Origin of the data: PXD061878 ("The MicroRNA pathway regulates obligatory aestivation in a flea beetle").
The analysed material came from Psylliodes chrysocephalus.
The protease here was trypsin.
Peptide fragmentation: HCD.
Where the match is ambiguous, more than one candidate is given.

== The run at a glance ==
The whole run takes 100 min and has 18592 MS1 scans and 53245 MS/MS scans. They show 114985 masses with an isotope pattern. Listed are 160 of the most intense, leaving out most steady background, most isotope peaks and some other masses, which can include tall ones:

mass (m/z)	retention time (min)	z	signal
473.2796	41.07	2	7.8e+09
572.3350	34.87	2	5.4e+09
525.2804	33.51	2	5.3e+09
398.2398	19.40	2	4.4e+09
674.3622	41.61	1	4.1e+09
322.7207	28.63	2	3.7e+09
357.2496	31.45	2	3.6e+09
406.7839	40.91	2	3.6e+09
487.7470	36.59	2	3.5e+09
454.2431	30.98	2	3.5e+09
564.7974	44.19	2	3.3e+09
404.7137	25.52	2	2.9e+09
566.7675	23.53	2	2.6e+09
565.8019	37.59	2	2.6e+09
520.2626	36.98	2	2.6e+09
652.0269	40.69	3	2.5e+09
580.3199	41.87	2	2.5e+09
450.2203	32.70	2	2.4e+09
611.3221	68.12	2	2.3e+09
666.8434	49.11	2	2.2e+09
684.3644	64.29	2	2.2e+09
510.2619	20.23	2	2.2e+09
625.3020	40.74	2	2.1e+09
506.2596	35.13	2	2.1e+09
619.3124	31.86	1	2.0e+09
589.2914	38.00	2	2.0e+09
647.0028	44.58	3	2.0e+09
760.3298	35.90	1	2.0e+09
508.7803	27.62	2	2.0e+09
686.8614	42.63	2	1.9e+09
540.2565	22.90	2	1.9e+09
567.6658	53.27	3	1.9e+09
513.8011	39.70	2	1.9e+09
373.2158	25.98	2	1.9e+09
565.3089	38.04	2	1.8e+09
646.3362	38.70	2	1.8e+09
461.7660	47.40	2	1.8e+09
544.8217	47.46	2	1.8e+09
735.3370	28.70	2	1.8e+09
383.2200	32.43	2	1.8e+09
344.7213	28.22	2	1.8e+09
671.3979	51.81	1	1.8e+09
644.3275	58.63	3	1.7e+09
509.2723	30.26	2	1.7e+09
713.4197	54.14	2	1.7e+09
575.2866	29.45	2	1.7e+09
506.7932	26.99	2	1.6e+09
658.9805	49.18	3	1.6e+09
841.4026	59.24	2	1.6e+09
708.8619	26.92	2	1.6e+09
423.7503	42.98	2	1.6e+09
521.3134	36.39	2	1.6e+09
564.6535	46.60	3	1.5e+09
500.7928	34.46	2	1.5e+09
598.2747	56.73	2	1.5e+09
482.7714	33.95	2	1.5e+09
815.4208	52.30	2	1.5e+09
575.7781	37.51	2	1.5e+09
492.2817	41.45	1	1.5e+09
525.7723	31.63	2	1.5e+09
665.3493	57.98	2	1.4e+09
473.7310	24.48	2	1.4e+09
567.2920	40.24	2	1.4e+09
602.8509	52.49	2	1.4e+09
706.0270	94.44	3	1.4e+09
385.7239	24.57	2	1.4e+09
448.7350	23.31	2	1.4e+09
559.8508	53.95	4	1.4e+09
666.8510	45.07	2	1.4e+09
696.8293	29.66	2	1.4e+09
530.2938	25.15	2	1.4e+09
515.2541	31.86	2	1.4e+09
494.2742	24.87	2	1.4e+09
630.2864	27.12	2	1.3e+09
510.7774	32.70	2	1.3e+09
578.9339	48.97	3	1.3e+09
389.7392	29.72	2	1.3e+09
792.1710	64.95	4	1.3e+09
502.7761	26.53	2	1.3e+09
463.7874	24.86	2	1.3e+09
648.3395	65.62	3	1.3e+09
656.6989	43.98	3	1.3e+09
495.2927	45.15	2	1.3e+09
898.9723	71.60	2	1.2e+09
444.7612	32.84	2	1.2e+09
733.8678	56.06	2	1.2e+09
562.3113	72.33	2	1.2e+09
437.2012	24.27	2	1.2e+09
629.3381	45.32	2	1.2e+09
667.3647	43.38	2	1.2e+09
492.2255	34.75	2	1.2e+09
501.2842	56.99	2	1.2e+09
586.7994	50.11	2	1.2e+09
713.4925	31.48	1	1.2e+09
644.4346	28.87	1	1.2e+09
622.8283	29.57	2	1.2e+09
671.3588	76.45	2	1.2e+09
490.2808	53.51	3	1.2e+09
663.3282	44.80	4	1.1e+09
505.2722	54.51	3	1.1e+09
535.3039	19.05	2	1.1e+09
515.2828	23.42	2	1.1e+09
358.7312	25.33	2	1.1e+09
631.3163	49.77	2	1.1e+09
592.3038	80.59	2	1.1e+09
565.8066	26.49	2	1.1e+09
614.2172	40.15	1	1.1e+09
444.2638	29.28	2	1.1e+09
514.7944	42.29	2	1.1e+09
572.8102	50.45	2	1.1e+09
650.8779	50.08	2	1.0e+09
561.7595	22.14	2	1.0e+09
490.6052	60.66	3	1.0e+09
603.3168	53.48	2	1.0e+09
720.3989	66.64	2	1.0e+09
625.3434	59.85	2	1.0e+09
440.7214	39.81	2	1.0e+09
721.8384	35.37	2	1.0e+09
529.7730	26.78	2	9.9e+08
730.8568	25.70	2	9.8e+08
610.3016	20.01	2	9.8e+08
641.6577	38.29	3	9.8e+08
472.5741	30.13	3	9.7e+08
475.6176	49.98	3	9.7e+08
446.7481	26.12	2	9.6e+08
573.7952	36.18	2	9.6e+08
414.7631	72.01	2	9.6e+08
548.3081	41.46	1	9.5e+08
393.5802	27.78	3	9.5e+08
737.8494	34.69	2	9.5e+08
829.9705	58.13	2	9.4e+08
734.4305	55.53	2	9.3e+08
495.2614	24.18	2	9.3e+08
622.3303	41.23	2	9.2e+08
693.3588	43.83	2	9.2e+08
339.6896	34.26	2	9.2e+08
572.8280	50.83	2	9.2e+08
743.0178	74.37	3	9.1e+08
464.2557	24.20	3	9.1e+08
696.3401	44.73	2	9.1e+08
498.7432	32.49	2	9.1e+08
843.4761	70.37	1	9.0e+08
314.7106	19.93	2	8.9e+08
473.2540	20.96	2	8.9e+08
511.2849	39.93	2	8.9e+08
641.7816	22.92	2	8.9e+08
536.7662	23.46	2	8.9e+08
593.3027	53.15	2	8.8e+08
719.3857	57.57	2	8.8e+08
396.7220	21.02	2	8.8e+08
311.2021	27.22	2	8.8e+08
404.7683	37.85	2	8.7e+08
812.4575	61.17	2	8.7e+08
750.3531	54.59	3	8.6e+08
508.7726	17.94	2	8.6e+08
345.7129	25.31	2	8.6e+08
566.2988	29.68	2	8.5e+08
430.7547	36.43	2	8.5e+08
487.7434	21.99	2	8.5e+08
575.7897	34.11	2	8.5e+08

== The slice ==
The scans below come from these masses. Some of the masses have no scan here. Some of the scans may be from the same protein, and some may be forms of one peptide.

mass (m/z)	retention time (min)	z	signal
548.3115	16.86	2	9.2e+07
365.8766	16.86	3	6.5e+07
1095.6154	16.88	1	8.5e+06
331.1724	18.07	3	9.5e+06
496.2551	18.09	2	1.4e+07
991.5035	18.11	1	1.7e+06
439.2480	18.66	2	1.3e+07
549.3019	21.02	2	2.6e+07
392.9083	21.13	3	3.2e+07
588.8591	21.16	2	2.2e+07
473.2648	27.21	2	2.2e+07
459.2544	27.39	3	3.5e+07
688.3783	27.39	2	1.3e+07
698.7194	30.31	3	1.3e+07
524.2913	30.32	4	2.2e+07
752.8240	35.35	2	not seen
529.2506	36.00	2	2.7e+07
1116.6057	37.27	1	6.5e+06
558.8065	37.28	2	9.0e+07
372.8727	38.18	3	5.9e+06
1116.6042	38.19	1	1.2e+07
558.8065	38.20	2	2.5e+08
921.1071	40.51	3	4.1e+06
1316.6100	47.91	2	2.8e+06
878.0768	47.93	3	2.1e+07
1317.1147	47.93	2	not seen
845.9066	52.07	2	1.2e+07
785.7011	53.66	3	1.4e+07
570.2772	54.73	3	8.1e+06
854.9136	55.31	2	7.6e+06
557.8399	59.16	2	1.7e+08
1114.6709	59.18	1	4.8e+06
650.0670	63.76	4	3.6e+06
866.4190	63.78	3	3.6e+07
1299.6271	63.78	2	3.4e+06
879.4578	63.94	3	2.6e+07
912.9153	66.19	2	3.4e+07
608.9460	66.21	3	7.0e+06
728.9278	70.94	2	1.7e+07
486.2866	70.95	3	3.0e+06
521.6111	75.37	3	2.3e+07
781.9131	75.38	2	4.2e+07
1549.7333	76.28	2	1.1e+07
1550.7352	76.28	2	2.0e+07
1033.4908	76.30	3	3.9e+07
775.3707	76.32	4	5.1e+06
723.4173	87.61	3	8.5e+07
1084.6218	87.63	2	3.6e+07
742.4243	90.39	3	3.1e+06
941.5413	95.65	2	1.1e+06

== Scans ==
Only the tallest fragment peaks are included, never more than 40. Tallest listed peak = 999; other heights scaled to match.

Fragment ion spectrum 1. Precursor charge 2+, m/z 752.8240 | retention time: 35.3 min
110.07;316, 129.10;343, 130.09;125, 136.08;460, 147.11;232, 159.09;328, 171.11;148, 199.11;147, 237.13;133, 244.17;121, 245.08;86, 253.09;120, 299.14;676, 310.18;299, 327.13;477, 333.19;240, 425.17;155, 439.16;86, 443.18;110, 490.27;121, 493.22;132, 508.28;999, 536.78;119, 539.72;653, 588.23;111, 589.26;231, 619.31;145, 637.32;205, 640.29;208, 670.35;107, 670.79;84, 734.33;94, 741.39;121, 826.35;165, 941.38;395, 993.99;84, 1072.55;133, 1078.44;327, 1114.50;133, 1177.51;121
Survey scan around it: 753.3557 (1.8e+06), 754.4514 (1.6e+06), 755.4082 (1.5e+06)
Peptide: YYVHDADFC(+57.02)WK at M+1 (firm, 99%)
Peak identities: 110.07 is imm. H; 129.10 is y1-H2O; 130.09 is y1-NH3; 136.08 is imm. Y; 147.11 is y1; 159.09 is imm. W; 237.13 is VH internal; 253.09 is HD internal; 299.14 is a2; 327.13 is b2; 333.19 is y2; 439.16 is HDAD internal; 493.22 is y3; 539.72 is y8++; 589.26 is y9++; 640.29 is y4; 670.79 is y10++; 826.35 is y6; 941.38 is y7; 1078.44 is y8; 1177.51 is y9

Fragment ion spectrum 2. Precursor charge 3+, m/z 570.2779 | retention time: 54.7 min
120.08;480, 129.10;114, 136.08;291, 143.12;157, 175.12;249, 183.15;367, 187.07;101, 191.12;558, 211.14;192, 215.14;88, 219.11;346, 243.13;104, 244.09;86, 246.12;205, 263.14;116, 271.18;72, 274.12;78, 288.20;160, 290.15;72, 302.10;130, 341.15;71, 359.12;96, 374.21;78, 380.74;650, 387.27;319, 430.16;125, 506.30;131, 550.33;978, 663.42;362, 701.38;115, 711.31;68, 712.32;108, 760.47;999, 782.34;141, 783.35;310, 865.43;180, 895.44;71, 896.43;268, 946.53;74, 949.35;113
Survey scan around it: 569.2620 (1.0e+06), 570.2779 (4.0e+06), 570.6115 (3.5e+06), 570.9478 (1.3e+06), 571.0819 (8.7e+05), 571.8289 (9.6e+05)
Peptide: AFAGGEDN(+0.98)GEPLYVIR (good, 90%)
Peak identities: 120.08 is imm. F; 136.08 is imm. Y; 175.12 is y1; 183.15 is PL-CO internal; 187.07 is GE internal; 191.12 is a2; 211.14 is PL internal; 219.11 is b2; 244.09 is GGE internal; 263.14 is YV internal; 271.18 is y2-NH3; 288.20 is y2; 290.15 is b3; 302.10 is GED internal; 359.12 is GGED internal; 374.21 is PLY internal; 380.74 is y6++; 387.27 is y3; 550.33 is y4; 663.42 is y5; 760.47 is y6; 949.35 is b10

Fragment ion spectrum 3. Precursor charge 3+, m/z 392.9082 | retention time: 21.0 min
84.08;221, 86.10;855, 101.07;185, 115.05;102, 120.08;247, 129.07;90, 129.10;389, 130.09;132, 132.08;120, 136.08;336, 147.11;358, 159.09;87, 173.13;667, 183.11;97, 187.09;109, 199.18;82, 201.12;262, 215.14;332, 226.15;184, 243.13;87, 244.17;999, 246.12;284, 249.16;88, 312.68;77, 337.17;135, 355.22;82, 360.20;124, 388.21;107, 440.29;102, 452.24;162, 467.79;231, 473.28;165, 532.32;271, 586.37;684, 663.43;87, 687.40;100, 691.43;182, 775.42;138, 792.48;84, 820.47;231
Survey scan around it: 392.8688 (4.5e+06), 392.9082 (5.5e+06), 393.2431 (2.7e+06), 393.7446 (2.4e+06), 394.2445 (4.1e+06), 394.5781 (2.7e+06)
Peptide: LEQRPIPVPK (firm, 99%)
Peak identities: 84.08 is imm. K-NH3; 86.10 is imm. L/I; 101.07 is imm. Q; 129.10 is y1-H2O; 130.09 is y1-NH3; 147.11 is y1; 215.14 is a2; 226.15 is y2-H2O; 243.13 is b2; 244.17 is y2; 312.68 is b5++; 440.29 is y4; 467.79 is y8++; 532.32 is y9++

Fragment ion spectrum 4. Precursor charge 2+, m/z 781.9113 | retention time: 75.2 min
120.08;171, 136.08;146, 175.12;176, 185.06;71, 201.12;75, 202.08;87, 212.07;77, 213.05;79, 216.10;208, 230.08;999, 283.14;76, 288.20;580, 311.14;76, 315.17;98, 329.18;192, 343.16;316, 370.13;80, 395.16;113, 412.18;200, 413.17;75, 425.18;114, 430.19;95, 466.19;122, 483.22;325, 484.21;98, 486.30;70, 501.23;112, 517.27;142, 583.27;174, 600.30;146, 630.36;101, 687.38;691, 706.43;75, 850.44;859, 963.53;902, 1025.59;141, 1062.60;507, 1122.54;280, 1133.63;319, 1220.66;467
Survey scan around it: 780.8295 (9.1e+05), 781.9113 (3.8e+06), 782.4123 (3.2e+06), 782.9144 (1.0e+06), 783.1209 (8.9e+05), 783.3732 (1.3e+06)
Peptide: DNLSAVLYGINDLR (firm, 99%)
Peak identities: 136.08 is imm. Y; 175.12 is y1; 201.12 is LS internal; 202.08 is a2; 212.07 is b2-H2O; 213.05 is b2-NH3; 230.08 is b2; 288.20 is y2; 315.17 is a3; 343.16 is b3; 412.18 is b4-H2O; 413.17 is b4-NH3; 430.19 is b4; 483.22 is b5-H2O; 484.21 is b5-NH3; 501.23 is b5; 517.27 is y4; 583.27 is b6-NH3; 600.30 is b6; 630.36 is y5; 687.38 is y6; 850.44 is y7; 963.53 is y8; 1062.60 is y9; 1133.63 is y10; 1220.66 is y11

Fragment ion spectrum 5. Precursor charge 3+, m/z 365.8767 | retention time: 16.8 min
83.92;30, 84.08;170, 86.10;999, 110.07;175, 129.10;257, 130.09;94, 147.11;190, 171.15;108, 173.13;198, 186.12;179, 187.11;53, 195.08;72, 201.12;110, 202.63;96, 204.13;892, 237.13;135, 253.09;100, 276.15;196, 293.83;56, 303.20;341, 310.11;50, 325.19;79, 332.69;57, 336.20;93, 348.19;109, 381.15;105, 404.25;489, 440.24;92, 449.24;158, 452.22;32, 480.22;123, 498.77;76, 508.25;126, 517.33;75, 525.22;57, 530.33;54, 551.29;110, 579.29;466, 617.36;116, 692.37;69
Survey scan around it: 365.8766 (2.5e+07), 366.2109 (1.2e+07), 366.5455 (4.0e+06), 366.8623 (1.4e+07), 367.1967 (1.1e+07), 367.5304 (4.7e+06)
Peptide: VVHDGALTVGK (firm, 99%)
Peak identities: 84.08 is imm. K-NH3; 86.10 is imm. L/I; 110.07 is imm. H; 129.10 is y1-H2O; 130.09 is y1-NH3; 147.11 is y1; 171.15 is a2; 173.13 is TV-CO internal; 186.12 is y2-H2O; 187.11 is y2-NH3; 201.12 is TV internal; 202.63 is y4++; 204.13 is y2; 237.13 is VH internal; 253.09 is HD internal; 303.20 is y3; 310.11 is HDG internal; 336.20 is b3; 381.15 is HDGA internal; 404.25 is y4; 440.24 is y9-H2O++; 449.24 is y9++; 498.77 is y10++; 508.25 is b5; 517.33 is y5; 551.29 is a6; 579.29 is b6; 692.37 is b7

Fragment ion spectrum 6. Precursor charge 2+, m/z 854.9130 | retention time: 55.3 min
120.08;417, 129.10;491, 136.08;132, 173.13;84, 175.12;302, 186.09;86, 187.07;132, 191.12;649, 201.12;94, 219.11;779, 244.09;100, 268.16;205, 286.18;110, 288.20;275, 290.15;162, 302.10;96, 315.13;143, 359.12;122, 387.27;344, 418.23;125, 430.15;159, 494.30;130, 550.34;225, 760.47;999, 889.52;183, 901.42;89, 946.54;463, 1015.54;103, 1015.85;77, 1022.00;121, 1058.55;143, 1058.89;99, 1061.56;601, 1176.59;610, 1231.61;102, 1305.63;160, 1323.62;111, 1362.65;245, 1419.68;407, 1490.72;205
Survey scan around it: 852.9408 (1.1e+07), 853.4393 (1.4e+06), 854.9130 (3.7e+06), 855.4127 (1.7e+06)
Same neutral mass as scan 2, in a different charge state. Shared peaks include scan 2's b2, b3, y1, y2, y3, y4 and y6.
Peptide: AFAGGEDN(+0.98)GEPLYVIR (firm, 99%)
Peak identities: 120.08 is imm. F; 136.08 is imm. Y; 175.12 is y1; 186.09 is AGG internal; 187.07 is GE internal; 191.12 is a2; 219.11 is b2; 244.09 is GGE internal; 288.20 is y2; 290.15 is b3; 302.10 is GED internal; 315.13 is AGGE internal; 359.12 is GGED internal; 387.27 is y3; 550.34 is y4; 760.47 is y6; 889.52 is y7; 946.54 is y8; 1061.56 is y9; 1176.59 is y10; 1305.63 is y11; 1362.65 is y12; 1419.68 is y13; 1490.72 is y14

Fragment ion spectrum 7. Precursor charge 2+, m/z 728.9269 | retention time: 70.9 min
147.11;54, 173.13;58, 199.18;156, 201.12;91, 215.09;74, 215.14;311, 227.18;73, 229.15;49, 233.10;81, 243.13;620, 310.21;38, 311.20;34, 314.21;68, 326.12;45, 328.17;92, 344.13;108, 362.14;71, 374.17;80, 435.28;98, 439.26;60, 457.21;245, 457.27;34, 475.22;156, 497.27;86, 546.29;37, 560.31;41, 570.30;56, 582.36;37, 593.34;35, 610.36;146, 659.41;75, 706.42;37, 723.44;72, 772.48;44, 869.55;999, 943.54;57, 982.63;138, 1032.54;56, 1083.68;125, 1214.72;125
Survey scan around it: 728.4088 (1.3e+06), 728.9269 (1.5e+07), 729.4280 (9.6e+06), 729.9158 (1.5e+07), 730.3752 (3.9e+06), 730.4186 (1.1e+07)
Peptide: IEMTLPLTNALIK (firm, 99%)
Peak identities: 147.11 is y1; 199.18 is LI-CO internal; 215.09 is MT-H2O internal; 215.14 is a2; 227.18 is LI internal; 233.10 is MT internal; 243.13 is b2; 344.13 is EMT-H2O internal; 362.14 is EMT internal; 374.17 is b3; 435.28 is y8++; 457.21 is b4-H2O; 475.22 is b4; 497.27 is PLTNA internal; 570.30 is b5-H2O; 610.36 is PLTNAL internal; 659.41 is y6; 869.55 is y8; 982.63 is y9; 1083.68 is y10; 1214.72 is y11

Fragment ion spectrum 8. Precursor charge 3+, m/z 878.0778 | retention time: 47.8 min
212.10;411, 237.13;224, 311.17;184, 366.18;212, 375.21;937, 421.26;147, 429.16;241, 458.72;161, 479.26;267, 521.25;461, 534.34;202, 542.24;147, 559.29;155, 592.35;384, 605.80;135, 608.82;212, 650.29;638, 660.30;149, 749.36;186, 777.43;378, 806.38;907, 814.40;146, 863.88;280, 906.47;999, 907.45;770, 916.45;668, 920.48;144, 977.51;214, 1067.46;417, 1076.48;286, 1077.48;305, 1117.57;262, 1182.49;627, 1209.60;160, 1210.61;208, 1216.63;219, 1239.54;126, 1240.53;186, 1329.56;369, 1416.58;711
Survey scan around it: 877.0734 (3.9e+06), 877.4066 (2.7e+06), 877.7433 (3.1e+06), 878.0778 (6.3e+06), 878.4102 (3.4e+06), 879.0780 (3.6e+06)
Peptide: VHELLGQEPNVSFDC(+57.02)TGVESC(+57.02)VR (firm, 99%)
Peak identities: 212.10 is PN internal; 237.13 is b2; 311.17 is PNV internal; 366.18 is b3; 479.26 is b4; 521.25 is y4; 559.29 is b10++; 592.35 is b5; 608.82 is b11++; 650.29 is y5; 660.30 is PNVSFD internal; 749.36 is y6; 777.43 is b7; 806.38 is y7; 863.88 is y15++; 906.47 is b8; 1067.46 is y9; 1077.48 is y19++; 1117.57 is b10; 1182.49 is y10; 1216.63 is b11; 1329.56 is y11; 1416.58 is y12
Apparently also in the isolation window: ALVHIANSNGYSYYC(+57.02)PSDEIPMK (3+), giving 375.21 is y3; 421.26 is b4; 534.34 is b5; 916.45 is y8; 977.51 is b10; 1076.48 is y9; 1239.54 is y10

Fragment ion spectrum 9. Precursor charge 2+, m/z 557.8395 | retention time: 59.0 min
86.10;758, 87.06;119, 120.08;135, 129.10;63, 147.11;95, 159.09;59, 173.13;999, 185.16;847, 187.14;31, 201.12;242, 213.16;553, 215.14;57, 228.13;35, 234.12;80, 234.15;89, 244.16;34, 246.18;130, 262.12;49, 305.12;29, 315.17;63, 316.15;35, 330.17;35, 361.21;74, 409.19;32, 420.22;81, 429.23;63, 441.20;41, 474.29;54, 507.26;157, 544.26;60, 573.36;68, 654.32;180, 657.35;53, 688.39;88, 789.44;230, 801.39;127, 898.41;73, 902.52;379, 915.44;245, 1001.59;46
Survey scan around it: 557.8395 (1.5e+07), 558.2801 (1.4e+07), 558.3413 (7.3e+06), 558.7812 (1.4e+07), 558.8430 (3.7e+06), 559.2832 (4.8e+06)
Peptide: IVITDVLDVK (firm, 99%)
Peak identities: 86.10 is imm. L/I; 129.10 is y1-H2O; 147.11 is y1; 185.16 is a2; 187.14 is IT-CO internal; 213.16 is b2; 215.14 is IT internal; 246.18 is y2; 316.15 is TDV internal; 330.17 is ITD internal; 361.21 is y3; 429.23 is VITD internal; 474.29 is y4; 573.36 is y5; 688.39 is y6; 789.44 is y7; 902.52 is y8; 1001.59 is y9
Apparently also in the isolation window: SLNFFSWSK (2+), giving 201.12 is b2; 234.15 is y2; 315.17 is b3; 420.22 is y3; 507.26 is y4; 654.32 is y5; 801.39 is y6; 915.44 is y7

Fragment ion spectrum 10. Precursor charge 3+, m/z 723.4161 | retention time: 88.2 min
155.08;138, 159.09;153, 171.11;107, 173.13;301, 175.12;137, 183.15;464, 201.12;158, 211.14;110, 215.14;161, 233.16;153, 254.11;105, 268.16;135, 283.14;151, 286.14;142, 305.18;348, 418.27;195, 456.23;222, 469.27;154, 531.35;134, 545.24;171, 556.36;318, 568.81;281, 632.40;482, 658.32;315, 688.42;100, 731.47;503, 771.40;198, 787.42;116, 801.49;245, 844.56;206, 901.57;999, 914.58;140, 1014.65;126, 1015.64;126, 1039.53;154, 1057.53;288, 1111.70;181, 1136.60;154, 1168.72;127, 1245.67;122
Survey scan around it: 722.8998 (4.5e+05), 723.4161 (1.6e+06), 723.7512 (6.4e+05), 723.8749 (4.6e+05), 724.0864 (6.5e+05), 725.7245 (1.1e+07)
Peptide: IGDVC(+57.02)LITGAGPIGLVTLLSAK (firm, 99%)
Peak identities: 155.08 is GP internal; 171.11 is b2; 183.15 is PI-CO internal; 201.12 is y2-NH3; 211.14 is PI internal; 215.14 is IT internal; 268.16 is GPI internal; 286.14 is b3; 305.18 is y3; 418.27 is y4; 531.35 is y5; 545.24 is b5; 556.36 is y11++; 632.40 is y6; 658.32 is b6; 731.47 is y7; 771.40 is b7; 844.56 is y8; 901.57 is y9; 1014.65 is y10; 1039.53 is b11-H2O; 1057.53 is b11; 1111.70 is y11; 1168.72 is y12

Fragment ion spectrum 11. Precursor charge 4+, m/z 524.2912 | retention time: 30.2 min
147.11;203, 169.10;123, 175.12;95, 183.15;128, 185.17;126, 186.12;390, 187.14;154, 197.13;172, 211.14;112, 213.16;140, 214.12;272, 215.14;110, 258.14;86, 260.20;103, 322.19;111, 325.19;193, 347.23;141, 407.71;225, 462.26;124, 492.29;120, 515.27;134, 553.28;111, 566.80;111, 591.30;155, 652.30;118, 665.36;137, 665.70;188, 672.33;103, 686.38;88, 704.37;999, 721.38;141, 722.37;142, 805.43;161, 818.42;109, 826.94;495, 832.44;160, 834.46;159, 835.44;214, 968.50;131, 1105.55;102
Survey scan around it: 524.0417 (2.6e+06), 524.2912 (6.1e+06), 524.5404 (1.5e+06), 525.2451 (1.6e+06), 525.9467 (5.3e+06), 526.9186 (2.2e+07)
Peptide: VNVKPLVTHHYTLEDSLK at M+1 (firm, 99%)
Peak identities: 147.11 is y1; 183.15 is PL-CO internal; 185.17 is LV-CO internal; 186.12 is a2; 187.14 is TL-CO internal; 197.13 is TL-H2O internal; 211.14 is PL internal; 213.16 is LV internal; 214.12 is b2; 215.14 is TL internal; 260.20 is y2; 347.23 is y3; 462.26 is y4; 553.28 is y9++; 591.30 is y5; 665.36 is y17+++; 665.70 is y17+++ isotope; 672.33 is y11++; 805.43 is y7; 818.42 is y14-NH3++; 826.94 is y14++; 968.50 is y8; 1105.55 is y9

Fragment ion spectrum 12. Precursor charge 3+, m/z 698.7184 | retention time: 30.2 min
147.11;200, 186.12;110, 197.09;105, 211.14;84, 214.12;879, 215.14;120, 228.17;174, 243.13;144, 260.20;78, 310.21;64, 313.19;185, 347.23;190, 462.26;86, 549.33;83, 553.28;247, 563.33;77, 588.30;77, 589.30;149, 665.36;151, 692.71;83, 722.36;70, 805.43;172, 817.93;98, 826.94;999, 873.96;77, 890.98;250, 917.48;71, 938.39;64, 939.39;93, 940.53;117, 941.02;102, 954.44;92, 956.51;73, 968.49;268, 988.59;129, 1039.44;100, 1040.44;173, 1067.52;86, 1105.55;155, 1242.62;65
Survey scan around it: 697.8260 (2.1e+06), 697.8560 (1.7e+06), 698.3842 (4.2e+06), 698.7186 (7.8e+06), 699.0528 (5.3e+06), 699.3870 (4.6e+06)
Peptide: VNVKPLVTHHYTLEDSLK at M+1 (firm, 99%)
Peak identities: 147.11 is y1; 186.12 is a2; 197.09 is b2-NH3; 211.14 is PL internal; 214.12 is b2; 215.14 is TL internal; 228.17 is VK internal; 243.13 is LE internal; 260.20 is y2; 310.21 is PLV internal; 313.19 is b3; 347.23 is y3; 462.26 is y4; 553.28 is y9++; 563.33 is b10++; 665.36 is y17+++; 692.71 is p-NH3+++; 805.43 is y7; 817.93 is y14-H2O++; 826.94 is y14++; 873.96 is b15++; 890.98 is y15++; 917.48 is b16++; 968.49 is y8; 988.59 is b9; 1105.55 is y9; 1242.62 is y10

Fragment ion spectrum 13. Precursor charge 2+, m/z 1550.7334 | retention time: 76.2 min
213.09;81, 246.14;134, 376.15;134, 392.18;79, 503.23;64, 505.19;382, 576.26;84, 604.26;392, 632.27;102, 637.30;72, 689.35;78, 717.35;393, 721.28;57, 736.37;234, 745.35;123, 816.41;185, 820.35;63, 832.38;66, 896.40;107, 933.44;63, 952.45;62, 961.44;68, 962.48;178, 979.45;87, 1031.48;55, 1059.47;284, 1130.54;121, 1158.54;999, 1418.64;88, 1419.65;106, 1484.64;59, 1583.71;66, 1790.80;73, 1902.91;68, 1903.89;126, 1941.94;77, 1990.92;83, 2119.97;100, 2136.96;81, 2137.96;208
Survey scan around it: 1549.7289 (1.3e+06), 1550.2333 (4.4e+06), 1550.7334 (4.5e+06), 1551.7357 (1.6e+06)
Peptide: VQQSHGVC(+57.02)YVPYGGQ(+0.98)ELSFPDYEVLVQ at M+1 (good, 85%); or something unlisted (speculative, 15%)
Peak identities: 213.09 is PD internal; 246.14 is y2; 376.15 is PDY internal; 392.18 is YEV internal; 505.19 is PDYE internal; 604.26 is PDYEV internal; 637.30 is b6; 717.35 is PDYEVL internal; 736.37 is b7; 896.40 is b8; 952.45 is b17++; 962.48 is y8; 1031.48 is a9; 1059.47 is b9; 1130.54 is a10; 1158.54 is b10; 1418.64 is b12; 1419.65 is b12 isotope; 1790.80 is b16; 1903.89 is b17; 1941.94 is y17; 1990.92 is b18; 2119.97 is b19-H2O; 2137.96 is b19

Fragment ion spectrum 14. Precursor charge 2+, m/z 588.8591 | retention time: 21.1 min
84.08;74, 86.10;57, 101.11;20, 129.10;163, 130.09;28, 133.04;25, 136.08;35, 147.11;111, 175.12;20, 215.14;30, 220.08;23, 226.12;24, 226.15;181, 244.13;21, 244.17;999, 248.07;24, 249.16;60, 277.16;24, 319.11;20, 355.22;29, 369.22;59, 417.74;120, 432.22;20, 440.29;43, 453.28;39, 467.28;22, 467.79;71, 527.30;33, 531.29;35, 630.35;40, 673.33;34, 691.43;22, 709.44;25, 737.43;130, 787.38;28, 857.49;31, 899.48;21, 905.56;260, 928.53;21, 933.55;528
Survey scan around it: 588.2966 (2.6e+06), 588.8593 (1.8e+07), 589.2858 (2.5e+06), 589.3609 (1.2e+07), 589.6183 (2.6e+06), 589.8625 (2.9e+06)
The same neutral mass as scan 3, at another charge and at about the same time. The peaks in common include that scan's y1, y2, y4 and y8++.
Peptide: LEQRPIPVPK (firm, 99%)
Peak identities: 84.08 is imm. K-NH3; 86.10 is imm. L/I; 101.11 is imm. K; 129.10 is y1-H2O; 130.09 is y1-NH3; 147.11 is y1; 215.14 is a2; 226.15 is y2-H2O; 244.17 is y2; 369.22 is b6++; 417.74 is b7++; 440.29 is y4; 467.28 is b8++; 467.79 is y8++; 527.30 is b4; 709.44 is a6; 737.43 is b6; 905.56 is a8; 933.55 is b8

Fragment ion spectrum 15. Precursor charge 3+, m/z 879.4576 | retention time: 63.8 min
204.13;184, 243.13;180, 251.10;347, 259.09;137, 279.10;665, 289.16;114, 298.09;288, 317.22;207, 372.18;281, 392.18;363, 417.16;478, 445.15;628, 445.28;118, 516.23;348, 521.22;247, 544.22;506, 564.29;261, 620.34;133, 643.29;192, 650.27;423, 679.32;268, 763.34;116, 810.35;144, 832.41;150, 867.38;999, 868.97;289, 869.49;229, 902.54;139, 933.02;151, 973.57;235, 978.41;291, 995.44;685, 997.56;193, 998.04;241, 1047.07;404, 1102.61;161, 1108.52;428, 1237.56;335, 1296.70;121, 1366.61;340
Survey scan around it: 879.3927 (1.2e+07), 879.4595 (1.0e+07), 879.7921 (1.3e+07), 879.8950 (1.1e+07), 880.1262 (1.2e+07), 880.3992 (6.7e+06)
Peptide: C(+39.99)GPFVVEKPMVIGHEASGTVIQLGK (fair, 70%); or something unlisted (speculative, 30%)
Peak identities: 204.13 is y2; 298.09 is b3; 317.22 is y3; 417.16 is a4; 445.15 is b4; 445.28 is y4; 516.23 is a5; 544.22 is b5; 620.34 is y12++; 643.29 is b6; 832.41 is b15++; 868.97 is y17++; 902.54 is y9; 933.02 is y18++; 973.57 is y10; 1047.07 is y20++; 1102.61 is y11; 1296.70 is y13

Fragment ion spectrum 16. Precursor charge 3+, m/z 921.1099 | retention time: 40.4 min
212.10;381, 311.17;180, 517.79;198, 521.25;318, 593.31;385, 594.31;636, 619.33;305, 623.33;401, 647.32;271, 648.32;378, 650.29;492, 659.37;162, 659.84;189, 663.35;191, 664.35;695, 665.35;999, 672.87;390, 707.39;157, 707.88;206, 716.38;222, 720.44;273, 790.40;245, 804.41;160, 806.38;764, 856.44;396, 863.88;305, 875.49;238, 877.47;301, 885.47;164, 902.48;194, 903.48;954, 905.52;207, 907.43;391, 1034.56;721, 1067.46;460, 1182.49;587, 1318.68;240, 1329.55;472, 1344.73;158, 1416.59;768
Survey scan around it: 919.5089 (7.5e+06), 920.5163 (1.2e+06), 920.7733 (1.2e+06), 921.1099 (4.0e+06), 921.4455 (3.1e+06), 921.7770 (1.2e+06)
Peptide: KVHELLGQEPNVSFDC(+57.02)TGVESC(+57.02)VR at M+1 (firm, 99%)
Peak identities: 212.10 is PN internal; 311.17 is PNV internal; 517.79 is b9++; 521.25 is y4; 623.33 is b11++; 650.29 is y5; 664.35 is b12-NH3++; 672.87 is b12++; 707.88 is b13-NH3++; 716.38 is b13++; 720.44 is b6; 806.38 is y7; 863.88 is y15++; 905.52 is b8; 907.43 is y8; 1034.56 is b9; 1067.46 is y9; 1182.49 is y10; 1329.55 is y11; 1344.73 is b12; 1416.59 is y12

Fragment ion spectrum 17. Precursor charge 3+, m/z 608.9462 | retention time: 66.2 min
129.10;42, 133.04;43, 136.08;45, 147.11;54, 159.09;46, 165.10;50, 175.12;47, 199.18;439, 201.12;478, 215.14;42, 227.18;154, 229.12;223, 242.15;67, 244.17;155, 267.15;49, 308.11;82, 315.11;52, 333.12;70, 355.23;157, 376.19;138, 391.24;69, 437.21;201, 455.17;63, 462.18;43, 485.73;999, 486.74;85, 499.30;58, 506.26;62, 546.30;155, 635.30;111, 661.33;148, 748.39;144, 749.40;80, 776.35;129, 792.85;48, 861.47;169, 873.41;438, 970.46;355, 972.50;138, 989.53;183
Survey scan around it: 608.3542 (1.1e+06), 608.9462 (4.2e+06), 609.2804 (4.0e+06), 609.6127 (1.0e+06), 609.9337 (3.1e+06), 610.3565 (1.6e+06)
Peptide: DLFFC(+57.02)ATPPDDGNLSR (firm, 99%)
Peak identities: 133.04 is imm. C(cam); 175.12 is y1; 201.12 is a2; 229.12 is b2; 308.11 is FC(+57.02) internal; 315.11 is C(+57.02)AT-H2O internal; 333.12 is C(+57.02)AT internal; 376.19 is b3; 437.21 is y8++; 455.17 is FFC(+57.02) internal; 485.73 is y9++; 546.30 is y5; 661.33 is y6; 776.35 is y7; 873.41 is y8; 970.46 is y9
Apparently also in the isolation window: LIQLLEDFPK (2+), giving 147.11 is y1; 227.18 is b2; 244.17 is y2; 355.23 is b3; 391.24 is y3; 506.26 is y4; 635.30 is y5; 748.39 is y6; 861.47 is y7; 989.53 is y8

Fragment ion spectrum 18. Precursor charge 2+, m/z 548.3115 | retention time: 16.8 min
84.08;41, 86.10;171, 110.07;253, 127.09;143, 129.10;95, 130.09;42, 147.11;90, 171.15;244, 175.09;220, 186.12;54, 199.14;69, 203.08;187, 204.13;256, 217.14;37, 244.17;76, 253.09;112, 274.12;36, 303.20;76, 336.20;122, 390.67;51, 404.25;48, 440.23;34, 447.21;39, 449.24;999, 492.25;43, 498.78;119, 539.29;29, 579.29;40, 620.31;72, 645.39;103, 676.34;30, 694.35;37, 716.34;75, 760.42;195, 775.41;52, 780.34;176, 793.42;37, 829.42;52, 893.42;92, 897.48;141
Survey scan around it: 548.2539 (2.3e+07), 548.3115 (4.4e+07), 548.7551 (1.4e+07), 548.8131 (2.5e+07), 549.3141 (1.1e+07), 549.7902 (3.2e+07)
Same neutral mass as scan 5, at another charge and at about the same time. Shared peaks include that scan's b3, b6, y1, y2, y3, y4, y9++ and y10++.
Peptide: VVHDGALTVGK (firm, 99%)
Peak identities: 84.08 is imm. K-NH3; 86.10 is imm. L/I; 110.07 is imm. H; 129.10 is y1-H2O; 130.09 is y1-NH3; 147.11 is y1; 171.15 is a2; 186.12 is y2-H2O; 199.14 is b2; 204.13 is y2; 253.09 is HD internal; 303.20 is y3; 336.20 is b3; 404.25 is y4; 449.24 is y9++; 498.78 is y10++; 579.29 is b6; 645.39 is y7; 760.42 is y8; 775.41 is b8-H2O; 793.42 is b8; 897.48 is y9
Apparently also in the isolation window: AMIC(+57.02)QTM(+15.99)PK (2+), giving 203.08 is b2; 244.17 is y2; 492.25 is y4; 620.31 is y5; 780.34 is y6; 893.42 is y7

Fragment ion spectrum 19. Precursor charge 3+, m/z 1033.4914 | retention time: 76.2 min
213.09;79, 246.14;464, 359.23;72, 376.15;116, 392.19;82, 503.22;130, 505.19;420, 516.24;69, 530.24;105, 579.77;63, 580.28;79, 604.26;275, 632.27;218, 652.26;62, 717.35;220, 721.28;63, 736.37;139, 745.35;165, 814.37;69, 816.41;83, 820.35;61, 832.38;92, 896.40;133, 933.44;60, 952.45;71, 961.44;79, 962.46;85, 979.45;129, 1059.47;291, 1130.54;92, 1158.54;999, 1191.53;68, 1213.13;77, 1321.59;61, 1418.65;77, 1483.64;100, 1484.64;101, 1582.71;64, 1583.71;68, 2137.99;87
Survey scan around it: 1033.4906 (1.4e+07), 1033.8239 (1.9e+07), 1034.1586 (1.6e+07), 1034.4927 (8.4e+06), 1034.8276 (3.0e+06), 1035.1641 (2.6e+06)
Peptide: VQQSHGVC(+57.02)YVPYGGQELSFPDYEVLVQ (good, 90%)
Peak identities: 213.09 is PD internal; 246.14 is y2; 359.23 is y3; 376.15 is PDY internal; 503.22 is PYGGQ internal; 505.19 is PDYE internal; 530.24 is b9++; 579.77 is b10++; 580.28 is b5; 604.26 is PDYEV internal; 632.27 is PYGGQE internal; 717.35 is PDYEVL internal; 736.37 is b7; 896.40 is b8; 1059.47 is b9; 1130.54 is a10; 1158.54 is b10; 1418.65 is b12

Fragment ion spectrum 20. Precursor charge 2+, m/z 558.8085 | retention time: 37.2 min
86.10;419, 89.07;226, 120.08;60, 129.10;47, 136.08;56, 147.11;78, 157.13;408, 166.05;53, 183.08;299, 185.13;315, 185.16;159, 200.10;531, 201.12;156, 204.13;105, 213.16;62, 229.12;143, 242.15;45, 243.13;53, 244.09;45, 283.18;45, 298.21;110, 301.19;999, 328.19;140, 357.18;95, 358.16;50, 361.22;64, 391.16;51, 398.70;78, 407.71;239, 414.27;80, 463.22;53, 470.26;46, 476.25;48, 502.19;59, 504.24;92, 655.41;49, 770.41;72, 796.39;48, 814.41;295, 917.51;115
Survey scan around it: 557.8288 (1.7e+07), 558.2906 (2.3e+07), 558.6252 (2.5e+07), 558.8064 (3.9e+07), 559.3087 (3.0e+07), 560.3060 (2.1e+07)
Peptide: AQFN(+0.98)GALIPGK (good, 95%)
Peak identities: 86.10 is imm. L/I; 120.08 is imm. F; 129.10 is y1-H2O; 147.11 is y1; 157.13 is AL-CO internal; 183.08 is b2-NH3; 185.13 is AL internal; 200.10 is b2; 204.13 is y2; 242.15 is GAL internal; 244.09 is N(+0.98)GA internal; 283.18 is y3-H2O; 298.21 is ALI internal; 301.19 is y3; 357.18 is N(+0.98)GAL internal; 391.16 is QFN(+0.98) internal; 414.27 is y4; 502.19 is b5-NH3; 655.41 is y7; 917.51 is y9

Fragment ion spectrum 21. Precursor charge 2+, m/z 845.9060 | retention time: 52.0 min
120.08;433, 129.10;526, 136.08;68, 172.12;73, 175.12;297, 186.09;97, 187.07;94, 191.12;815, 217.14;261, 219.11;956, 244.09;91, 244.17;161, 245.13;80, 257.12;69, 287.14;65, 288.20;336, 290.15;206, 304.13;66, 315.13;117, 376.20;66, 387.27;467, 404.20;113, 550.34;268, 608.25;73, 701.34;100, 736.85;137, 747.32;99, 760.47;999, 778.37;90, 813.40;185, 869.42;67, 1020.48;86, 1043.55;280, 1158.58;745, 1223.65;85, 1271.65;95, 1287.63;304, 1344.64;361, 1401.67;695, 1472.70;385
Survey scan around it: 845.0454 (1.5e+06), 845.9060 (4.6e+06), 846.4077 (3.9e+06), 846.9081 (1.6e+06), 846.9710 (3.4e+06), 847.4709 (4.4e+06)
Compared with scan 6, the neutral mass is about 18.01 Da lighter. The peaks in common include scan 6's b2, b3, y1, y2, y3, y4 and y6. Moved by the same mass: that scan's y9 to 1043.55, y10 to 1158.58, y11 to 1287.63, y12 to 1344.64, y13 to 1401.67.
Peptide: AFAGGEDN(-17.03)GEPLYVIR (fair, 70%); or something unlisted (speculative, 30%)
Peak identities: 120.08 is imm. F; 136.08 is imm. Y; 175.12 is y1; 186.09 is AGG internal; 187.07 is GE internal; 191.12 is a2; 219.11 is b2; 244.09 is GGE internal; 288.20 is y2; 290.15 is b3; 315.13 is AGGE internal; 376.20 is a5; 387.27 is y3; 404.20 is b5; 550.34 is y4; 701.34 is y13++; 736.85 is y14++; 760.47 is y6; 1043.55 is y9; 1158.58 is y10; 1287.63 is y11; 1344.64 is y12; 1401.67 is y13; 1472.70 is y14

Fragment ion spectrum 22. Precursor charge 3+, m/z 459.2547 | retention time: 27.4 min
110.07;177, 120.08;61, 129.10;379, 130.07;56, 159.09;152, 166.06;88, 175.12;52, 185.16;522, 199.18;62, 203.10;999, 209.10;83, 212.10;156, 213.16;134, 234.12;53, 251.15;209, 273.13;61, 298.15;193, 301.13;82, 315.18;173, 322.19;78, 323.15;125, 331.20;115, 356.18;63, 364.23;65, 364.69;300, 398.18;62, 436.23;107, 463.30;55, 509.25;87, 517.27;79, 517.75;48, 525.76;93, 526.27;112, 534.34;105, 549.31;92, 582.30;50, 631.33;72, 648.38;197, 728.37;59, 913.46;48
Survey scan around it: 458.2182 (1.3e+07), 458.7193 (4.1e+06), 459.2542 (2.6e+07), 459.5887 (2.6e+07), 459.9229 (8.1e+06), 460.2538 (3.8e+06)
Peptide: VLIHANPNWKPS (firm, 99%)
Peak identities: 110.07 is imm. H; 159.09 is imm. W; 185.16 is a2; 203.10 is y2; 209.10 is HA internal; 212.10 is NP internal; 213.16 is b2; 251.15 is IH internal; 273.13 is NW-CO internal; 301.13 is NW internal; 315.18 is WK internal; 322.19 is IHA internal; 323.15 is HAN internal; 331.20 is y3; 356.18 is y6-NH3++; 364.23 is LIH internal; 364.69 is y6++; 398.18 is PNW internal; 436.23 is IHAN internal; 463.30 is b4; 517.27 is y4; 525.76 is y9++; 534.34 is b5; 582.30 is y10++; 631.33 is y5; 648.38 is b6; 728.37 is y6; 913.46 is y8

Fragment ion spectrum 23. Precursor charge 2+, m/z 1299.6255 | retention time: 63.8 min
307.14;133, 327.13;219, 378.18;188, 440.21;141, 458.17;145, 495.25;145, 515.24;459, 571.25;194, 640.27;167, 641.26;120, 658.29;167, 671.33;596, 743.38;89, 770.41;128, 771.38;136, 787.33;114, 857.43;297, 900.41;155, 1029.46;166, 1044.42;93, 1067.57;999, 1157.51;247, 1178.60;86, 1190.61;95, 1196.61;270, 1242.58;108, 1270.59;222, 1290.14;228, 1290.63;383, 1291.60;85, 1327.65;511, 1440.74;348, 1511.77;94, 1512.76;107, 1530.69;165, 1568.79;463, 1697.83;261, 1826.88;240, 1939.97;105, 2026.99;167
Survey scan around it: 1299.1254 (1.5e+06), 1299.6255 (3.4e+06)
Peptide: LPDNMSLEEGAIMEPLSVGVHAC(+57.02)K at M+1 (firm, 99%)
Peak identities: 307.14 is y2; 327.13 is PDN internal; 378.18 is y3; 440.21 is b4; 458.17 is PDNM internal; 515.24 is y4; 571.25 is b5; 640.27 is b6-H2O; 641.26 is b6-NH3; 658.29 is b6; 671.33 is y6; 857.43 is y8; 900.41 is b8; 1029.46 is b9; 1067.57 is y10; 1157.51 is b11; 1178.60 is y11-H2O; 1196.61 is y11; 1242.58 is y23++; 1270.59 is b12; 1327.65 is y12; 1440.74 is y13; 1511.77 is y14; 1530.69 is b14; 1568.79 is y15; 1697.83 is y16; 1826.88 is y17; 1939.97 is y18; 2026.99 is y19

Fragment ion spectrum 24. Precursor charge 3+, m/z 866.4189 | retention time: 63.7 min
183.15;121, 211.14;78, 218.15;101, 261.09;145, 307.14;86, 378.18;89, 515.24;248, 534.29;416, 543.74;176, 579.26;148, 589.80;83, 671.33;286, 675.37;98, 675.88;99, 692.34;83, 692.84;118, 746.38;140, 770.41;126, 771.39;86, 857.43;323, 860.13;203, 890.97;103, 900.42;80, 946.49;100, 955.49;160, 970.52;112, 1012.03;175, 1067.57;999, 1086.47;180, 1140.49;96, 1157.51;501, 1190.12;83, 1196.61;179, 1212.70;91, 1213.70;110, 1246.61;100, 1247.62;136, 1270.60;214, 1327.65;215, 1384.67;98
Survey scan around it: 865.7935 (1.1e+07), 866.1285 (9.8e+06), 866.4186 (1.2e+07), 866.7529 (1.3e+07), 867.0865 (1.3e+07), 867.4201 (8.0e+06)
Peptide: LPDNMSLEEGAIMEPLSVGVHAC(+57.02)K (firm, 98%)
Peak identities: 183.15 is a2; 211.14 is b2; 261.09 is ME internal; 307.14 is y2; 378.18 is y3; 515.24 is y4; 534.29 is y10++; 589.80 is y11-H2O++; 671.33 is y6; 857.43 is y8; 900.42 is b8; 970.52 is y9; 1067.57 is y10; 1086.47 is b10; 1140.49 is b11-NH3; 1157.51 is b11; 1196.61 is y11; 1270.60 is b12; 1327.65 is y12

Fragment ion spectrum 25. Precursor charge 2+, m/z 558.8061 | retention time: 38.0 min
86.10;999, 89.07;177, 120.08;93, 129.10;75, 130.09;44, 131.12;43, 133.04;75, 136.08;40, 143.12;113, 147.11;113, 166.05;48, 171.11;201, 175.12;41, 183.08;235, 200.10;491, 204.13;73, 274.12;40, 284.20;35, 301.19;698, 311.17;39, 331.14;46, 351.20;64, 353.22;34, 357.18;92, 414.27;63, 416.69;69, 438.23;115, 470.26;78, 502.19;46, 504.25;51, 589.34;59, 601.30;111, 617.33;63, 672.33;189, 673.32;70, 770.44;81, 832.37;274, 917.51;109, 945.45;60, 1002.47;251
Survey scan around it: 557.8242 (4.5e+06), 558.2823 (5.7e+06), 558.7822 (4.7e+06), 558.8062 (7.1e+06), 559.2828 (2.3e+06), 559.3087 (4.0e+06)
Same precursor as scan 20. Recurring here: that scan's b2, y1, y2, y3, y4 and y9.
Peptide: AQFN(+0.98)GALIPGK (good, 90%)
Peak identities: 86.10 is imm. L/I; 120.08 is imm. F; 129.10 is y1-H2O; 130.09 is y1-NH3; 147.11 is y1; 183.08 is b2-NH3; 200.10 is b2; 204.13 is y2; 301.19 is y3; 357.18 is N(+0.98)GAL internal; 414.27 is y4; 502.19 is b5-NH3; 770.44 is y8; 917.51 is y9

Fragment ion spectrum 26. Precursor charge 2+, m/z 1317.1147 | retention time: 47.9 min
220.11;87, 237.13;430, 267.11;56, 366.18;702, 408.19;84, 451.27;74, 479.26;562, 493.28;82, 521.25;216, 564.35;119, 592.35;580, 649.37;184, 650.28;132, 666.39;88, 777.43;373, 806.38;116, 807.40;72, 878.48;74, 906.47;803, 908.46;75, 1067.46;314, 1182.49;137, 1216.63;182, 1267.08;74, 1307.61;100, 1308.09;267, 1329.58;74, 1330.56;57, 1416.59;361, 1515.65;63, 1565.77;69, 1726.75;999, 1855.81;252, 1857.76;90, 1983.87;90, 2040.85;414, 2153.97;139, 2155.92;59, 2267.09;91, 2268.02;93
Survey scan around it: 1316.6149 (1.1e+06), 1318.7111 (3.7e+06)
Peptide: VHELLGQEPNVSFDC(+57.02)TGVESC(+57.02)VR at M+1 (firm, 99%)
Peak identities: 237.13 is b2; 267.11 is HE internal; 366.18 is b3; 451.27 is a4; 479.26 is b4; 493.28 is HELL internal; 521.25 is y4; 564.35 is a5; 592.35 is b5; 649.37 is b6; 777.43 is b7; 806.38 is y7; 878.48 is a8; 906.47 is b8; 1067.46 is y9; 1182.49 is y10; 1216.63 is b11; 1267.08 is y22++; 1307.61 is p-H2O++; 1308.09 is p-NH3++; 1416.59 is y12; 1515.65 is y13; 1565.77 is b14; 1726.75 is y15; 1855.81 is y16; 2153.97 is y19

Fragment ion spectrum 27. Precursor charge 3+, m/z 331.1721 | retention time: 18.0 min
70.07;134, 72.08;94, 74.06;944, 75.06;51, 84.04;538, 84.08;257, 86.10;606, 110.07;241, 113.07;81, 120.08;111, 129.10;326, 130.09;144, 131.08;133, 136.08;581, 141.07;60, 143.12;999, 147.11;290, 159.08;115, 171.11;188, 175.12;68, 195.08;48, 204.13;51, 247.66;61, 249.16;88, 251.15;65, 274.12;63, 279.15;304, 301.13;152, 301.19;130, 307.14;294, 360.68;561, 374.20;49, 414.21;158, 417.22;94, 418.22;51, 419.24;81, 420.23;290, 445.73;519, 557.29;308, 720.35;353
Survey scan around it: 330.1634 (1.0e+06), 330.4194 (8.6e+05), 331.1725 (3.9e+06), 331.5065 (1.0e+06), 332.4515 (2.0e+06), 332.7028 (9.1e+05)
Peptide: TGIYHLC(+57.02)K (firm, 99%)
Peak identities: 74.06 is y1++; 84.08 is imm. K-NH3; 86.10 is imm. L/I; 110.07 is imm. H; 129.10 is y1-H2O; 130.09 is y1-NH3; 131.08 is a2; 136.08 is imm. Y; 141.07 is b2-H2O; 143.12 is GI-CO internal; 147.11 is y1; 159.08 is b2; 171.11 is GI internal; 251.15 is HL internal; 274.12 is LC(+57.02) internal; 279.15 is y4++; 301.13 is YH internal; 307.14 is y2; 360.68 is y5++; 414.21 is IYH internal; 417.22 is y6++; 420.23 is y3; 445.73 is y7++; 557.29 is y4; 720.35 is y5

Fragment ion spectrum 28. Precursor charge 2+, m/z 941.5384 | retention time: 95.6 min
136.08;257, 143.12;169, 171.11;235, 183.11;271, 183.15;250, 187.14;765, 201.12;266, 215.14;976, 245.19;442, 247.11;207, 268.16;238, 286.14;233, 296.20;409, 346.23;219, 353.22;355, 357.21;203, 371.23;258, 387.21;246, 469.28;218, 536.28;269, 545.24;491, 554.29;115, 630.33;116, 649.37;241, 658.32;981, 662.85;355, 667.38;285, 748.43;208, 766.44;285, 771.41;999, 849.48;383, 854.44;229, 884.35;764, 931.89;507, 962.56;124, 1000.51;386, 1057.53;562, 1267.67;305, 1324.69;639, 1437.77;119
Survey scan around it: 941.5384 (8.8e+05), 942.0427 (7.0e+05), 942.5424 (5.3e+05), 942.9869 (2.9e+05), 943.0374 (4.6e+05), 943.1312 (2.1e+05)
Compared with scan 10, the neutral mass is about 286.16 Da lighter. Shared peaks include scan 10's b2, b3, b5, b6, b7 and b11. Shifted by that mass: scan 10's y5 to 245.19 (y2 here), y6 to 346.23 (y3 here).
Peptide: IGDVC(+57.02)LITGAGPIGLVTLL (firm, 99%)
Peak identities: 143.12 is a2; 171.11 is b2; 183.11 is VT-H2O internal; 187.14 is IT-CO internal; 201.12 is VT internal; 215.14 is IT internal; 245.19 is y2; 268.16 is GPI internal; 286.14 is b3; 346.23 is y3; 371.23 is GLVT internal; 387.21 is C(+57.02)LI internal; 545.24 is b5; 658.32 is b6; 771.41 is b7; 854.44 is b8-H2O; 1000.51 is b10; 1057.53 is b11; 1267.67 is b13; 1324.69 is b14; 1437.77 is b15

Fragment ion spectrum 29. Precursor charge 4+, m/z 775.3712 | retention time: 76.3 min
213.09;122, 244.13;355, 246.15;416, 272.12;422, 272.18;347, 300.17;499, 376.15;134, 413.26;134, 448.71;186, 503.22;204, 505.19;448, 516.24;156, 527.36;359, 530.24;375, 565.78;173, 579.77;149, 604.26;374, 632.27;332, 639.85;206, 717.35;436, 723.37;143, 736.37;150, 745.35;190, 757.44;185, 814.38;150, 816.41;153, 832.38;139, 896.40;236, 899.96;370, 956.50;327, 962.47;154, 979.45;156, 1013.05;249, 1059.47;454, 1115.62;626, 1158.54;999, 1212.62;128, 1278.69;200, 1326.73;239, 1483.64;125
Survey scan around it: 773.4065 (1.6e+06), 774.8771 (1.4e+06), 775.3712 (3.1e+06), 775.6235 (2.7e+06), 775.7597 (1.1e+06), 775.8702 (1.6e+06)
Same neutral mass as scan 19, at another charge and at about the same time. The peaks in common include scan 19's b7, b8, b9, b9++, b10, b10++ and y2.
Peptide: VQQSHGVC(+57.02)YVPYGGQELSFPDYEVLVQ (tentative, 60%); or something unlisted (tentative, 40%)
Peak identities: 246.15 is y2; 376.15 is PDY internal; 448.71 is b8++; 503.22 is PYGGQ internal; 505.19 is PDYE internal; 530.24 is b9++; 579.77 is b10++; 604.26 is PDYEV internal; 632.27 is PYGGQE internal; 717.35 is PDYEVL internal; 736.37 is b7; 896.40 is b8; 1059.47 is b9; 1158.54 is b10

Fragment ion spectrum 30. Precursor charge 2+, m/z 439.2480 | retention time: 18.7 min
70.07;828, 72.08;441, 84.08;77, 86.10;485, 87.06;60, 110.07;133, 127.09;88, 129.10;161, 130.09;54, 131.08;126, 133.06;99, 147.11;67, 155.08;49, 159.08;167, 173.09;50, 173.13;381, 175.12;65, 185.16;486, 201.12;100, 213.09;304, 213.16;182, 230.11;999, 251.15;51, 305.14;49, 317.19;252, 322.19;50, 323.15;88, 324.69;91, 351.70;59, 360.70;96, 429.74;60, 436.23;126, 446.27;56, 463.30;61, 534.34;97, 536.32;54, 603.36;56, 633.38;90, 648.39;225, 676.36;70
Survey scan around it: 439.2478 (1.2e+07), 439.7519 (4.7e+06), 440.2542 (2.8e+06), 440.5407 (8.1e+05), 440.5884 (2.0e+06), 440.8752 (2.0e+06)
Relative to scan 22, the neutral mass is about 498.26 Da lighter. Recurring here: that scan's b2, b4 and b5. Moved by the same mass: that scan's y5 to 133.06 (y1 here), y6 to 230.11 (y2 here).
Peptide: VLIHANPN (firm, 98%)
Peak identities: 70.07 is imm. P; 72.08 is imm. V; 86.10 is imm. L/I; 87.06 is imm. N; 110.07 is imm. H; 133.06 is y1; 185.16 is a2; 213.09 is y2-NH3; 213.16 is b2; 230.11 is y2; 251.15 is IH internal; 322.19 is IHA internal; 323.15 is HAN internal; 324.69 is b6++; 436.23 is IHAN internal; 463.30 is b4; 534.34 is b5

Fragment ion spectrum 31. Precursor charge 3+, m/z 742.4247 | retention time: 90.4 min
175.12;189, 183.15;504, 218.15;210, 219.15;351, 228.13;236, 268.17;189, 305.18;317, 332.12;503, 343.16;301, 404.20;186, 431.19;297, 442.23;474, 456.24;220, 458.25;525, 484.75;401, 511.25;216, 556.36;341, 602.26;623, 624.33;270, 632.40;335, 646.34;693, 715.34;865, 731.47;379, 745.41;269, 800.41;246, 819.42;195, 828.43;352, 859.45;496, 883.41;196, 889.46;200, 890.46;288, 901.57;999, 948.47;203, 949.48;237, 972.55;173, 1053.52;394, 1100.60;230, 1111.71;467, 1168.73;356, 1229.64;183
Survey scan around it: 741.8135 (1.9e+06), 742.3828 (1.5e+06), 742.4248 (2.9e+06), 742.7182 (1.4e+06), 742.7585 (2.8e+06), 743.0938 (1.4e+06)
Compared with scan 10, this peptide measures about 57.03 Da heavier. Recurring here: that scan's y3, y6, y7, y9, y11, y11++ and y12. Moved by the same mass: scan 10's b2 to 228.13, b3 to 343.16, b5 to 602.26, b6 to 715.34, b7 to 828.43.
Peptide: (+57.02)-IGDVC(+57.02)LITGAGPIGLVTLLSAK (fair, 75%); or something unlisted (speculative, 25%)
Peak identities: 218.15 is y2; 228.13 is b2; 268.17 is GPI internal; 305.18 is y3; 343.16 is b3; 442.23 is b4; 556.36 is y11++; 602.26 is b5; 632.40 is y6; 715.34 is b6; 731.47 is y7; 828.43 is b7; 901.57 is y9; 1111.71 is y11; 1168.73 is y12

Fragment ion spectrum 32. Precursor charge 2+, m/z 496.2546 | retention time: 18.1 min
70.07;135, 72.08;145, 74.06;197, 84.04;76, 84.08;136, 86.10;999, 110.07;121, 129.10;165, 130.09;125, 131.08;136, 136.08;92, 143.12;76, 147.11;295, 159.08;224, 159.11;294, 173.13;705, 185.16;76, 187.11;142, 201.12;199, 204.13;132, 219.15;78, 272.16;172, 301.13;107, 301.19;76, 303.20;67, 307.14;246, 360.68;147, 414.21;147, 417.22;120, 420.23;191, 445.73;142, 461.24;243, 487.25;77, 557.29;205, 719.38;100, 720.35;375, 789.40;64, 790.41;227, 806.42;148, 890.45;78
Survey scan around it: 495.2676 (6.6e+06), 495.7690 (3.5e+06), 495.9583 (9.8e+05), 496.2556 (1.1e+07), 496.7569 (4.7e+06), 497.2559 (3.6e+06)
Same neutral mass as scan 27, in a different charge state and at about the same time. Shared peaks include scan 27's y1, y2, y3, y4, y5, y5++, y6++ and y7++.
Peptide: TGIYHLC(+57.02)K (firm, 99%)
Peak identities: 74.06 is a1; 84.08 is imm. K-NH3; 86.10 is imm. L/I; 110.07 is imm. H; 129.10 is y1-H2O; 130.09 is y1-NH3; 131.08 is a2; 136.08 is imm. Y; 147.11 is y1; 159.08 is b2; 272.16 is b3; 301.13 is YH internal; 307.14 is y2; 360.68 is y5++; 414.21 is IYH internal; 417.22 is y6++; 420.23 is y3; 445.73 is y7++; 487.25 is p-H2O++; 557.29 is y4; 720.35 is y5; 890.45 is y7

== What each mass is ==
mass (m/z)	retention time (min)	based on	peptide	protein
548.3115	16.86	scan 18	VVHDGALTVGK	Farnesoic acid O-methyl transferase domain-containing protein (A0A9P0CVC4)
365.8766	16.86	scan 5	VVHDGALTVGK	Farnesoic acid O-methyl transferase domain-containing protein (A0A9P0CVC4)
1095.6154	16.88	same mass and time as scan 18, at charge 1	VVHDGALTVGK	Farnesoic acid O-methyl transferase domain-containing protein (A0A9P0CVC4)
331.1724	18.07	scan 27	TGIYHLC(+57.02)K	Sorbitol dehydrogenase (A0A9P0CUC1)
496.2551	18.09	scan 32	TGIYHLC(+57.02)K	Sorbitol dehydrogenase (A0A9P0CUC1)
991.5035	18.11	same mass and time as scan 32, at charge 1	TGIYHLC(+57.02)K	Sorbitol dehydrogenase (A0A9P0CUC1)
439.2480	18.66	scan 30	VLIHANPN	Sorbitol dehydrogenase (A0A9P0CUC1)
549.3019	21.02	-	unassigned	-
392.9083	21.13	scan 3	LEQRPIPVPK	Sorbitol dehydrogenase (A0A9P0CUC1)
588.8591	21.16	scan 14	LEQRPIPVPK	Sorbitol dehydrogenase (A0A9P0CUC1)
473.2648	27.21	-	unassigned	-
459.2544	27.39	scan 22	VLIHANPNWKPS	Sorbitol dehydrogenase (A0A9P0CUC1)
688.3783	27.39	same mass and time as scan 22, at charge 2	VLIHANPNWKPS	Sorbitol dehydrogenase (A0A9P0CUC1)
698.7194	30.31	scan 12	VNVKPLVTHHYTLEDSLK at M+1	Sorbitol dehydrogenase (A0A9P0CUC1)
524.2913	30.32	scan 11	VNVKPLVTHHYTLEDSLK at M+1	Sorbitol dehydrogenase (A0A9P0CUC1)
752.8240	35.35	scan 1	YYVHDADFC(+57.02)WK at M+1	Sorbitol dehydrogenase (A0A9P0CUC1)
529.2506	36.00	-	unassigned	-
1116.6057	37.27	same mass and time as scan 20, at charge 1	AQFN(+0.98)GALIPGK	Farnesoic acid O-methyl transferase domain-containing protein (A0A9P0CVC4)
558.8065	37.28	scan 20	AQFN(+0.98)GALIPGK	Farnesoic acid O-methyl transferase domain-containing protein (A0A9P0CVC4)
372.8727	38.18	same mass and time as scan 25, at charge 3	AQFN(+0.98)GALIPGK	Farnesoic acid O-methyl transferase domain-containing protein (A0A9P0CVC4)
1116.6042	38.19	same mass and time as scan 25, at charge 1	AQFN(+0.98)GALIPGK	Farnesoic acid O-methyl transferase domain-containing protein (A0A9P0CVC4)
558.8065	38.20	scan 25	AQFN(+0.98)GALIPGK	Farnesoic acid O-methyl transferase domain-containing protein (A0A9P0CVC4)
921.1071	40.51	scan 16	KVHELLGQEPNVSFDC(+57.02)TGVESC(+57.02)VR at M+1	Sorbitol dehydrogenase (A0A9P0CUC1)
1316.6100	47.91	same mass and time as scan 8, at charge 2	VHELLGQEPNVSFDC(+57.02)TGVESC(+57.02)VR	Sorbitol dehydrogenase (A0A9P0CUC1)
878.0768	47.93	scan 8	VHELLGQEPNVSFDC(+57.02)TGVESC(+57.02)VR	Sorbitol dehydrogenase (A0A9P0CUC1)
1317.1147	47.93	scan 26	VHELLGQEPNVSFDC(+57.02)TGVESC(+57.02)VR at M+1	Sorbitol dehydrogenase (A0A9P0CUC1)
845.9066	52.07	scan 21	AFAGGEDN(-17.03)GEPLYVIR (uncertain)	Farnesoic acid O-methyl transferase domain-containing protein (A0A9P0CVC4), if the peptide is right
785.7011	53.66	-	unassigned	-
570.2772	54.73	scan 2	AFAGGEDN(+0.98)GEPLYVIR	Farnesoic acid O-methyl transferase domain-containing protein (A0A9P0CVC4)
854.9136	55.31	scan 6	AFAGGEDN(+0.98)GEPLYVIR	Farnesoic acid O-methyl transferase domain-containing protein (A0A9P0CVC4)
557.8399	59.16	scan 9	IVITDVLDVK	Sorbitol dehydrogenase (A0A9P0CUC1)
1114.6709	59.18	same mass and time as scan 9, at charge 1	IVITDVLDVK	Sorbitol dehydrogenase (A0A9P0CUC1)
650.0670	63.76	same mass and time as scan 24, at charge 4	LPDNMSLEEGAIMEPLSVGVHAC(+57.02)K	Sorbitol dehydrogenase (A0A9P0CUC1)
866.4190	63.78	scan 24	LPDNMSLEEGAIMEPLSVGVHAC(+57.02)K	Sorbitol dehydrogenase (A0A9P0CUC1)
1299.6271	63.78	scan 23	LPDNMSLEEGAIMEPLSVGVHAC(+57.02)K at M+1	Sorbitol dehydrogenase (A0A9P0CUC1)
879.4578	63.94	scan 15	C(+39.99)GPFVVEKPMVIGHEASGTVIQLGK (uncertain)	Sorbitol dehydrogenase (A0A9P0CUC1), if the peptide is right
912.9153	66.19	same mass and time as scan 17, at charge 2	DLFFC(+57.02)ATPPDDGNLSR	Sorbitol dehydrogenase (A0A9P0CUC1)
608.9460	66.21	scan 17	DLFFC(+57.02)ATPPDDGNLSR	Sorbitol dehydrogenase (A0A9P0CUC1)
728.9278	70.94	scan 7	IEMTLPLTNALIK	Sorbitol dehydrogenase (A0A9P0CUC1)
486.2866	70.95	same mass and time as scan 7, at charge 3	IEMTLPLTNALIK	Sorbitol dehydrogenase (A0A9P0CUC1)
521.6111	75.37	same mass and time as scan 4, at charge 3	DNLSAVLYGINDLR	Sorbitol dehydrogenase (A0A9P0CUC1)
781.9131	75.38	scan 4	DNLSAVLYGINDLR	Sorbitol dehydrogenase (A0A9P0CUC1)
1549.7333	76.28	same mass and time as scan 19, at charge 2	VQQSHGVC(+57.02)YVPYGGQELSFPDYEVLVQ	Farnesoic acid O-methyl transferase domain-containing protein (A0A9P0CVC4)
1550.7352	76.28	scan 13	VQQSHGVC(+57.02)YVPYGGQ(+0.98)ELSFPDYEVLVQ at M+1	Farnesoic acid O-methyl transferase domain-containing protein (A0A9P0CVC4)
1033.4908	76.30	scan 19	VQQSHGVC(+57.02)YVPYGGQELSFPDYEVLVQ	Farnesoic acid O-methyl transferase domain-containing protein (A0A9P0CVC4)
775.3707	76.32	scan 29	VQQSHGVC(+57.02)YVPYGGQELSFPDYEVLVQ (uncertain)	Farnesoic acid O-methyl transferase domain-containing protein (A0A9P0CVC4), if the peptide is right
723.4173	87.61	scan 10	IGDVC(+57.02)LITGAGPIGLVTLLSAK	Sorbitol dehydrogenase (A0A9P0CUC1)
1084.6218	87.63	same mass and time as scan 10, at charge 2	IGDVC(+57.02)LITGAGPIGLVTLLSAK	Sorbitol dehydrogenase (A0A9P0CUC1)
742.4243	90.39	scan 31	(+57.02)-IGDVC(+57.02)LITGAGPIGLVTLLSAK (uncertain)	Sorbitol dehydrogenase (A0A9P0CUC1), if the peptide is right
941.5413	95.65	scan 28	IGDVC(+57.02)LITGAGPIGLVTLL	Sorbitol dehydrogenase (A0A9P0CUC1)

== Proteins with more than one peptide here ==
- Scans 1, 3, 4, 7, 8, 9, 10, 11, 12, 14, 16, 17, 22, 23, 24, 26, 27, 28, 30 and 32: 15 peptides of Sorbitol dehydrogenase (PSYICH_LOCUS7448, A0A9P0CUC1). These scans cover residues 6-29, 106-164, 170-191, 198-207, 234-257, 277-289, 315-332 and 347-358 of its 358 residues. Scans 15 and 31 may belong here too.
- Scans 2, 5, 6, 13, 18, 19, 20 and 25: 4 peptides of Farnesoic acid O-methyl transferase domain-containing protein (PSYICH_LOCUS7491, A0A9P0CVC4). These scans cover residues 183-209 and 270-307 of its 307 residues. Scans 21 and 29 may belong here too.